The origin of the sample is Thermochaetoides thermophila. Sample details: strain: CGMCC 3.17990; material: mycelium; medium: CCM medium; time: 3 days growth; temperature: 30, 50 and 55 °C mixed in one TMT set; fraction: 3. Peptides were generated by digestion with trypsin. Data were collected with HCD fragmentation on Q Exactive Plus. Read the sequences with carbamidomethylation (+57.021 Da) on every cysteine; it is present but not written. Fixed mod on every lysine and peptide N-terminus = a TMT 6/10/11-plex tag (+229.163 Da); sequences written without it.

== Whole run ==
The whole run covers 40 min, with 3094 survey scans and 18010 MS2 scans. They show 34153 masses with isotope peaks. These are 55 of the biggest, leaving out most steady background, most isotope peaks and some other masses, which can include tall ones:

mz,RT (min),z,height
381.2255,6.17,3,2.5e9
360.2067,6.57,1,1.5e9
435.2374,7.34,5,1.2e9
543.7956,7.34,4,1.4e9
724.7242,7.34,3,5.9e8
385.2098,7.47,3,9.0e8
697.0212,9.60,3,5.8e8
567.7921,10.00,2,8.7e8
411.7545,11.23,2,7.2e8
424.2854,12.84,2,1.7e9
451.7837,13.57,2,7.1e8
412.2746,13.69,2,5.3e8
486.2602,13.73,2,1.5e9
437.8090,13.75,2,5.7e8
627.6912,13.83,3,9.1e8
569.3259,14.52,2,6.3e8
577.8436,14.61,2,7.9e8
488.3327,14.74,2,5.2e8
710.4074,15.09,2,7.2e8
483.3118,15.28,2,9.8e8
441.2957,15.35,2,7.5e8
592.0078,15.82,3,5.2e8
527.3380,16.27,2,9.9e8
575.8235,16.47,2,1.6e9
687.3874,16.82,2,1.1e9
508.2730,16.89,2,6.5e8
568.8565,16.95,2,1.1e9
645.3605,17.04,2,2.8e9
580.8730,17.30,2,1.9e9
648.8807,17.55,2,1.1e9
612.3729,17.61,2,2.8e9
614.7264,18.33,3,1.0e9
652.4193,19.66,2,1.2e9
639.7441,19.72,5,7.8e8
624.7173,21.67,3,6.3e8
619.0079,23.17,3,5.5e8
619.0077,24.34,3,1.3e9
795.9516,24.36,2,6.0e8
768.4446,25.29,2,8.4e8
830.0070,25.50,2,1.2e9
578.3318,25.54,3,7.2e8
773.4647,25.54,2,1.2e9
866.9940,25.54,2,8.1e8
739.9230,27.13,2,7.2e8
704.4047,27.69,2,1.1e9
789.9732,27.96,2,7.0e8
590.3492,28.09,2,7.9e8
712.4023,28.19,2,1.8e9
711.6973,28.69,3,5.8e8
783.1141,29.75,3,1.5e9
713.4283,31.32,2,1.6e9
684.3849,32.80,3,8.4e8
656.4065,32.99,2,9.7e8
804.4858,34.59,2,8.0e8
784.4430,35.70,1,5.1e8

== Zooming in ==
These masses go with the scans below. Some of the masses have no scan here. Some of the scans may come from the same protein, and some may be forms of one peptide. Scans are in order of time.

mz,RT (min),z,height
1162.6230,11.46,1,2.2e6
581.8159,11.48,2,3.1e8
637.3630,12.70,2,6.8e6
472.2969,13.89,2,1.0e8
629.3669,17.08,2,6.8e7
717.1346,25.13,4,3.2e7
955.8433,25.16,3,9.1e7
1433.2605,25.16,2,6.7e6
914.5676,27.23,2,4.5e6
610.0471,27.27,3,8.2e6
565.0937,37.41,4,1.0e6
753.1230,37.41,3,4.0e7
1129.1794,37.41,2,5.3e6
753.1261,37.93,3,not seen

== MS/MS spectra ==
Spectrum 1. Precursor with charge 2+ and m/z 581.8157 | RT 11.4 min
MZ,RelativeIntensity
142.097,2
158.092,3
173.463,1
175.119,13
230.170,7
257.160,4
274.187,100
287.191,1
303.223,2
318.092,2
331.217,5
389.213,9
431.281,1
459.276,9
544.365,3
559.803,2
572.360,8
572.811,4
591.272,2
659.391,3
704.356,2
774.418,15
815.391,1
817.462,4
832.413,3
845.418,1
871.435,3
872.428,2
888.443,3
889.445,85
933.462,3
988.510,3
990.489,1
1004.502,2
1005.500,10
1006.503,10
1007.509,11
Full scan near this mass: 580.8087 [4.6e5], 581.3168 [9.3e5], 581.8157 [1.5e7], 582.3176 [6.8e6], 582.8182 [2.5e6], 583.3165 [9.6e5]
Matches:
1. TQISDDVR (99%)
From: AMP-dependent synthetase/ligase domain-containing protein (CTHT_0030170, G0S3P9, Chaetomium thermophilum)
Assignments: 158.09 [y1-NH3+], 175.12 [y1+], 230.17 [cleaved tag], 257.16 [y2-NH3+], 274.19 [y2+], 303.22 [a1+], 318.09 [internal-SDD], 331.22 [b1+], 389.21 [y3+], 431.28 [a2+], 459.28 [b2+], 544.37 [a3+], 572.36 [b3+], 572.81 [precursor-H2O++], 591.27 [y5+], 659.39 [b4+], 704.36 [y6+], 774.42 [b5+], 815.39 [y7-NH3+], 832.41 [y7+], 871.44 [b6-H2O+], 889.45 [b6+], 988.51 [b7+]

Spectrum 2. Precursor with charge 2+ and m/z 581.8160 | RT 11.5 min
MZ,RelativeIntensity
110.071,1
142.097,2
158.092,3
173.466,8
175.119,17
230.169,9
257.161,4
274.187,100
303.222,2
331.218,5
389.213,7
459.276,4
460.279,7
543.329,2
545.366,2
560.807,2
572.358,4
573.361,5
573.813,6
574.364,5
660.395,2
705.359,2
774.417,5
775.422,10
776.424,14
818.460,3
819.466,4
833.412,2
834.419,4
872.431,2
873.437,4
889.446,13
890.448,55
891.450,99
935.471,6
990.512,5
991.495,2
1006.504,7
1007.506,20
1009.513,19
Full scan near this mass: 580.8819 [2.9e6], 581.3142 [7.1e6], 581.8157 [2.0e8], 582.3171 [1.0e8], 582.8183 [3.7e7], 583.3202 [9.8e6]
The same precursor as scan 1 and at about the same time. The peaks in common include that scan's b1+, b2+, b3+, b5+, b6+, y1+, y2+ and y3+.
Matches:
1. TQISDDVR (99%)
From: AMP-dependent synthetase/ligase domain-containing protein (CTHT_0030170, G0S3P9, Chaetomium thermophilum)
Assignments: 158.09 [y1-NH3+], 175.12 [y1+], 230.17 [cleaved tag], 257.16 [y2-NH3+], 274.19 [y2+], 303.22 [a1+], 331.22 [b1+], 389.21 [y3+], 459.28 [b2+], 572.36 [b3+], 774.42 [b5+], 889.45 [b6+]

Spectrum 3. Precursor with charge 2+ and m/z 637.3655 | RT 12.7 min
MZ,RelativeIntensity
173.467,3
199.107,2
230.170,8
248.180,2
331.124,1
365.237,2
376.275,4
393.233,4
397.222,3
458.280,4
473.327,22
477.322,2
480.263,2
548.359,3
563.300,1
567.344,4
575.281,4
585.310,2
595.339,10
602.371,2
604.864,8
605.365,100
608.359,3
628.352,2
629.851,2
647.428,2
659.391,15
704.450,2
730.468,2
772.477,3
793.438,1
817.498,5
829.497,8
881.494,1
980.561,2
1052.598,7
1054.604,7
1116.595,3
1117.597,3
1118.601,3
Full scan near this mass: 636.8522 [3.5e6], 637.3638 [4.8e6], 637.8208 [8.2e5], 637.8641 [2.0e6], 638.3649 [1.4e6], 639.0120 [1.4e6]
Matches:
1. YSM[+15.9949]VATK (90%)
From: AMP-dependent synthetase/ligase domain-containing protein (CTHT_0030170, G0S3P9, Chaetomium thermophilum)
Assignments: 230.17 [cleaved tag], 365.24 [a1+], 376.28 [y1+], 393.23 [b1+], 477.32 [y2+], 480.26 [b2+], 548.36 [y3+], 563.30 [b3-CH4SO+], 605.37 [precursor-CH4SO++], 628.35 [precursor-H2O++], 647.43 [y4+], 730.47 [y5-CH4SO+], 817.50 [y6-CH4SO+], 881.49 [y6+]

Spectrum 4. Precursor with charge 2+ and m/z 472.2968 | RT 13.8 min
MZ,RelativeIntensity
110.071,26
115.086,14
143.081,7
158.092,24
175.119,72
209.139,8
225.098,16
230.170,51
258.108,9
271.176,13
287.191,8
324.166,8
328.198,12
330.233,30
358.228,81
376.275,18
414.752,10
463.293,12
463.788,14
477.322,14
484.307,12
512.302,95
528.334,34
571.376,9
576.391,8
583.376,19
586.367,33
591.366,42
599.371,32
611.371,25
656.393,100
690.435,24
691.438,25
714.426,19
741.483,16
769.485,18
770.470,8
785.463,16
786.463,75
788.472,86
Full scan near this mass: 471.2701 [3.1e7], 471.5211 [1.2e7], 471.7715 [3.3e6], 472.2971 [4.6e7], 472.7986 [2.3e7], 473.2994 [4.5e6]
Matches:
1. QLGAGLR (75%)
From: AMP-dependent synthetase/ligase domain-containing protein (CTHT_0030170, G0S3P9, Chaetomium thermophilum), if the peptide is right
Assignments: 158.09 [y1-NH3+], 175.12 [y1+], 230.17 [cleaved tag], 271.18 [y2-NH3+], 328.20 [y3-NH3+], 330.23 [a1+], 358.23 [b1+], 463.29 [precursor-H2O++], 463.79 [precursor-NH3++], 528.33 [b3+], 571.38 [a4+], 586.37 [y6+], 599.37 [b4+], 656.39 [b5+]
Probably mixed in: GAPGVAADVSHVNTK, 4+, precursor 471.02. Ions: 376.28 [y1+], 477.32 [y2+], 512.30 [b4+], 591.37 [y3+], 611.37 [b5+], 690.44 [y4+]

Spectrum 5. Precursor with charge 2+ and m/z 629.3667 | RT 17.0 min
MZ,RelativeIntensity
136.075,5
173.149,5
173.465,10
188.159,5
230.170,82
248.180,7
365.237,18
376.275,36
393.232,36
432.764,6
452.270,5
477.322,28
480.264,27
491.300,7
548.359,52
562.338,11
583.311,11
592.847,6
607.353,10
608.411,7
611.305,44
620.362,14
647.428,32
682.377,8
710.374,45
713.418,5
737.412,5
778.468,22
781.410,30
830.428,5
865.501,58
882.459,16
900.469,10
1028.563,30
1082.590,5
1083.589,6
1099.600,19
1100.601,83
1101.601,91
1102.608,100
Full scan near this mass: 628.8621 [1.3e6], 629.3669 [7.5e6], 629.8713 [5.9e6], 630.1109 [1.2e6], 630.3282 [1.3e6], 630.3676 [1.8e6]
Relative to scan 3, the neutral mass is about 16.00 Da lighter. Shared peaks include that scan's b1+, b2+, y1+, y2+, y3+ and y4+. Shifted by that mass: scan 3's y6+ to 865.50.
Matches:
1. YSMVATK (99%)
From: AMP-dependent synthetase/ligase domain-containing protein (CTHT_0030170, G0S3P9, Chaetomium thermophilum)
Assignments: 136.08 [imm Y], 230.17 [cleaved tag], 365.24 [a1+], 376.28 [y1+], 393.23 [b1+], 452.27 [a2+], 477.32 [y2+], 480.26 [b2+], 548.36 [y3+], 583.31 [a3+], 611.31 [b3+], 620.36 [precursor-H2O++], 647.43 [y4+], 682.38 [a4+], 710.37 [b4+], 778.47 [y5+], 781.41 [b5+], 865.50 [y6+], 882.46 [b6+]

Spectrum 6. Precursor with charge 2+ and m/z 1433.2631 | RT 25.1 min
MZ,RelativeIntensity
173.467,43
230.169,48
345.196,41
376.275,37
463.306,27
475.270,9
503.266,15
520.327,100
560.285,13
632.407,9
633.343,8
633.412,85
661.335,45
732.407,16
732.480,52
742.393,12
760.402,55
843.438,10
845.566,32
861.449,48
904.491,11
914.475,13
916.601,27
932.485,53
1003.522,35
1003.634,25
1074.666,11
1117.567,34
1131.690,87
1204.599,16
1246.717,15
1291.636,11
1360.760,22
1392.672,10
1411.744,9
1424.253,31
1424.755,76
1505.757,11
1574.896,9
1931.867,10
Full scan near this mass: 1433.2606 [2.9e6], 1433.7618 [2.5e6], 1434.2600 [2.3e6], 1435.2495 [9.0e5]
Matches:
1. DGTGTVTAANSSTLNDGASALVLGSK (99%)
From: acetyl-CoA C-acetyltransferase (CTHT_0034340, G0S665, Chaetomium thermophilum)
Assignments: 230.17 [cleaved tag], 345.20 [b1+], 376.28 [y1+], 463.31 [y2+], 475.27 [a3+], 503.27 [b3+], 520.33 [y3+], 560.29 [b4+], 633.34 [a5+], 633.41 [y4+], 661.34 [b5+], 732.41 [a6+], 732.48 [y5+], 742.39 [b6-H2O+], 760.40 [b6+], 843.44 [b7-H2O+], 845.57 [y6+], 861.45 [b7+], 904.49 [a8+], 914.48 [b8-H2O+], 916.60 [y7+], 932.49 [b8+], 1003.52 [b9+], 1003.63 [y8+], 1074.67 [y9+], 1117.57 [b10+], 1131.69 [y10+], 1204.60 [b11+], 1246.72 [y11+], 1291.64 [b12+], 1360.76 [y12+], 1392.67 [b13+], 1424.25 [precursor-H2O++], 1424.76 [precursor-NH3++], 1505.76 [b14+], 1574.90 [y14+]

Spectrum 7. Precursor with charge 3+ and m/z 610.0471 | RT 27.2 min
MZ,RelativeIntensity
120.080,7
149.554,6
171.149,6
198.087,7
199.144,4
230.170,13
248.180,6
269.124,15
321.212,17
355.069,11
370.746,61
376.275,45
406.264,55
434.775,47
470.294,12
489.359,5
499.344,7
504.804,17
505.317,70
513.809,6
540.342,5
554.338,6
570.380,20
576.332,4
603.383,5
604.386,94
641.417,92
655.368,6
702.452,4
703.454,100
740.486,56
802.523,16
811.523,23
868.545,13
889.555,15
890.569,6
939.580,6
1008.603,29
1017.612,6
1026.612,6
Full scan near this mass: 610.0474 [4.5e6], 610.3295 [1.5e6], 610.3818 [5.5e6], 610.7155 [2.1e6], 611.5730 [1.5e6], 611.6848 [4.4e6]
Matches:
1. AVVAAVAGASVVVEK (99%)
From: AMP-dependent synthetase/ligase domain-containing protein (CTHT_0030170, G0S3P9, Chaetomium thermophilum)
Assignments: 171.15 [internal-VV-CO], 199.14 [internal-VV], 230.17 [cleaved tag], 376.28 [y1+], 499.34 [b3+], 505.32 [y2+], 570.38 [b4+], 604.39 [y3+], 641.42 [b5+], 703.45 [y4+], 740.49 [b6+], 802.52 [y5+], 811.52 [b7+], 868.55 [b8+], 889.56 [y6+], 939.58 [b9+], 1008.60 [b10-H2O+], 1017.61 [y8+], 1026.61 [b10+]

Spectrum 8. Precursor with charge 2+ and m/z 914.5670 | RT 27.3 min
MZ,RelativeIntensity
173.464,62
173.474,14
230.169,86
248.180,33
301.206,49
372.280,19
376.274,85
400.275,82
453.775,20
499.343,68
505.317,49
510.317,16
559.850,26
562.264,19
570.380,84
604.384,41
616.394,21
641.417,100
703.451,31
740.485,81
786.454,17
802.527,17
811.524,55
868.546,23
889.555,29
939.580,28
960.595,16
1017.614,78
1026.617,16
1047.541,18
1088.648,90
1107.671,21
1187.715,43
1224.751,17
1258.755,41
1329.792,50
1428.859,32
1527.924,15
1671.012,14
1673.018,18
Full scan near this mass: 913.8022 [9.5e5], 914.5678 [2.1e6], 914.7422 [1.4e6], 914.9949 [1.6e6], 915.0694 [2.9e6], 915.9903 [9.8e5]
The same neutral mass as scan 7, at another charge and at about the same time. Shared peaks include that scan's b10+, y1+, y2+, y3+, y4+, y5+, y6+ and y8+.
Matches:
1. AVVAAVAGASVVVEK (99%)
From: AMP-dependent synthetase/ligase domain-containing protein (CTHT_0030170, G0S3P9, Chaetomium thermophilum)
Assignments: 230.17 [cleaved tag], 301.21 [b1+], 372.28 [a2+], 376.27 [y1+], 400.28 [b2+], 499.34 [b3+], 505.32 [y2+], 570.38 [b4+], 604.38 [y3+], 641.42 [b5+], 703.45 [y4+], 740.49 [b6+], 802.53 [y5+], 811.52 [b7+], 868.55 [b8+], 889.56 [y6+], 939.58 [b9+], 960.60 [y7+], 1017.61 [y8+], 1026.62 [b10+], 1088.65 [y9+], 1107.67 [b11-H2O+], 1187.72 [y10+], 1224.75 [b12+], 1258.76 [y11+], 1329.79 [y12+], 1428.86 [y13+], 1527.92 [y14+]

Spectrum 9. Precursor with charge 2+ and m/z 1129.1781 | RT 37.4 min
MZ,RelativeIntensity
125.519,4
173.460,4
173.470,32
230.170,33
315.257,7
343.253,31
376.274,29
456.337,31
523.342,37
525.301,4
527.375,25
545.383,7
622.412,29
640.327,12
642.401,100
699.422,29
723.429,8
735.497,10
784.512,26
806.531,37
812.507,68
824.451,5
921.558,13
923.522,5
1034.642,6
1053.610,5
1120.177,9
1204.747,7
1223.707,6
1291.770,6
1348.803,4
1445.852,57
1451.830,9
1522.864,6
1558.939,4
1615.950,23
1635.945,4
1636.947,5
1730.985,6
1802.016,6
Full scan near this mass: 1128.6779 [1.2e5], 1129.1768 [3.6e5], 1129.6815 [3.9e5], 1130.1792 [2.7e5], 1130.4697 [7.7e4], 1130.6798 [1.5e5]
Matches:
1. LLAN[+0.9840]GLPGSGLLDAIVFK (99%)
From: AMP-dependent synthetase/ligase domain-containing protein (CTHT_0030170, G0S3P9, Chaetomium thermophilum)
Assignments: 230.17 [cleaved tag], 315.26 [a1+], 343.25 [b1+], 376.27 [y1+], 456.34 [b2+], 523.34 [y2+], 525.30 [internal-PGSGLL], 527.38 [b3+], 622.41 [y3+], 642.40 [b4+], 699.42 [b5+], 723.43 [y12++], 735.50 [y4+], 784.51 [a6+], 806.53 [y5+], 812.51 [b6+], 921.56 [y6+], 1034.64 [y7+], 1053.61 [b9+], 1120.18 [precursor-H2O++], 1204.75 [y9+], 1223.71 [b11+], 1291.77 [y10+], 1348.80 [y11+], 1445.85 [y12+], 1451.83 [b13+], 1522.86 [b14+], 1558.94 [y13+], 1615.95 [y14+], 1635.95 [b15+], 1636.95 [b15+ 13C], 1730.99 [y15+], 1802.02 [y16+]

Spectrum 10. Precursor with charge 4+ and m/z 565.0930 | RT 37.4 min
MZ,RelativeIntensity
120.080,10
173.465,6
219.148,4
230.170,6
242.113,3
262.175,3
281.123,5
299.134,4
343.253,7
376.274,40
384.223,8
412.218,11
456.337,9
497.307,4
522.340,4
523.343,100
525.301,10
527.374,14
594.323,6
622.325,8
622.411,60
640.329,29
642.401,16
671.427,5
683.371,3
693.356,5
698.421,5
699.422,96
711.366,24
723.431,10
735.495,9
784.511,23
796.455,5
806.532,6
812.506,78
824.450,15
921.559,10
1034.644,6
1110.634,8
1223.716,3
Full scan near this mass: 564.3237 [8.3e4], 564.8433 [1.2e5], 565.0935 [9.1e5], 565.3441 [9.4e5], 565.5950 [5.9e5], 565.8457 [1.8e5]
The same neutral mass as scan 9, in a different charge state and at about the same time. Shared peaks include scan 9's y1+, y2+, y3+, y4+, y5+, y6+, y7+ and y12++.
Matches:
1. LLAN[+0.9840]GLPGSGLLDAIVFK (99%)
From: AMP-dependent synthetase/ligase domain-containing protein (CTHT_0030170, G0S3P9, Chaetomium thermophilum)
Assignments: 120.08 [imm F], 230.17 [cleaved tag], 242.11 [internal-PGS], 262.18 [y2++], 299.13 [internal-PGSG], 343.25 [b1+], 376.27 [y1+], 412.22 [internal-PGSGL], 456.34 [b2+], 523.34 [y2+], 525.30 [internal-PGSGLL], 527.37 [b3+], 622.41 [y3+], 642.40 [b4+], 671.43 [a5+], 699.42 [b5+], 723.43 [y12++], 735.50 [y4+], 784.51 [a6+], 806.53 [y5+], 812.51 [b6+], 921.56 [y6+], 1034.64 [y7+], 1110.63 [b10+], 1223.72 [b11+]

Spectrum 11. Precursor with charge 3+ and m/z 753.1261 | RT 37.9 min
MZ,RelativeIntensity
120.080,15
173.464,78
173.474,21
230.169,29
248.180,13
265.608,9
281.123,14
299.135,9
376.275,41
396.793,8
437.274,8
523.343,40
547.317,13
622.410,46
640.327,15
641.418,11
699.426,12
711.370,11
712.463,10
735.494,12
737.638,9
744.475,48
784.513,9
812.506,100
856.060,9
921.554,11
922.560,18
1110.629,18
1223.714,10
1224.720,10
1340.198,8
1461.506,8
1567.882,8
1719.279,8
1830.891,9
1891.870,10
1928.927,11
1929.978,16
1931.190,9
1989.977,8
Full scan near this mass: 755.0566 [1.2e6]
The same neutral mass as scan 10, in a different charge state. Shared peaks include that scan's b6+, b10+, b11+, y1+, y2+, y3+, y4+ and y6+.
Matches:
1. LLAN[+0.9840]GLPGSGLLDAIVFK (65%)
From: AMP-dependent synthetase/ligase domain-containing protein (CTHT_0030170, G0S3P9, Chaetomium thermophilum), if the peptide is right
Assignments: 120.08 [imm F], 230.17 [cleaved tag], 299.14 [internal-PGSG], 376.28 [y1+], 523.34 [y2+], 622.41 [y3+], 699.43 [b5+], 735.49 [y4+], 784.51 [a6+], 812.51 [b6+], 921.55 [y6+], 1110.63 [b10+], 1223.71 [b11+], 1224.72 [b11+ 13C]

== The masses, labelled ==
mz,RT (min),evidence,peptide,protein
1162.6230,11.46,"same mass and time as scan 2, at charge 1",TQISDDVR,AMP-dependent synthetase/ligase domain-containing protein (G0S3P9)
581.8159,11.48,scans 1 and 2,TQISDDVR,AMP-dependent synthetase/ligase domain-containing protein (G0S3P9)
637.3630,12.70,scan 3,YSM[+15.9949]VATK,AMP-dependent synthetase/ligase domain-containing protein (G0S3P9)
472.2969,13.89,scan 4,QLGAGLR (uncertain),"AMP-dependent synthetase/ligase domain-containing protein (G0S3P9), if the peptide is right"
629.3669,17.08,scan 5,YSMVATK,AMP-dependent synthetase/ligase domain-containing protein (G0S3P9)
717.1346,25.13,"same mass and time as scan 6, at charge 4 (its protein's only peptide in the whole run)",DGTGTVTAANSSTLNDGASALVLGSK,acetyl-CoA C-acetyltransferase (G0S665) (rests on one peptide)
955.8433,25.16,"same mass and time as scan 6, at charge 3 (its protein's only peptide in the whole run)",DGTGTVTAANSSTLNDGASALVLGSK,acetyl-CoA C-acetyltransferase (G0S665) (rests on one peptide)
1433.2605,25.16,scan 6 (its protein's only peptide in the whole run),DGTGTVTAANSSTLNDGASALVLGSK,acetyl-CoA C-acetyltransferase (G0S665) (rests on one peptide)
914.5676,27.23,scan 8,AVVAAVAGASVVVEK,AMP-dependent synthetase/ligase domain-containing protein (G0S3P9)
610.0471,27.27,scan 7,AVVAAVAGASVVVEK,AMP-dependent synthetase/ligase domain-containing protein (G0S3P9)
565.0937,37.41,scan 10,LLAN[+0.9840]GLPGSGLLDAIVFK,AMP-dependent synthetase/ligase domain-containing protein (G0S3P9)
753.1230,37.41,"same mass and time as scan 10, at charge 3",LLAN[+0.9840]GLPGSGLLDAIVFK,AMP-dependent synthetase/ligase domain-containing protein (G0S3P9)
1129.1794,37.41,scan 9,LLAN[+0.9840]GLPGSGLLDAIVFK,AMP-dependent synthetase/ligase domain-containing protein (G0S3P9)
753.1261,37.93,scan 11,LLAN[+0.9840]GLPGSGLLDAIVFK (uncertain),"AMP-dependent synthetase/ligase domain-containing protein (G0S3P9), if the peptide is right"

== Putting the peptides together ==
- Scans 1, 2, 3, 5, 7, 8, 9 and 10: 4 peptides of AMP-dependent synthetase/ligase domain-containing protein (CTHT_0030170, G0S3P9, Chaetomium thermophilum). These scans cover residues 46-53, 178-184, 283-297 and 397-414 of its 694 residues. Scans 4 and 11 may belong here too.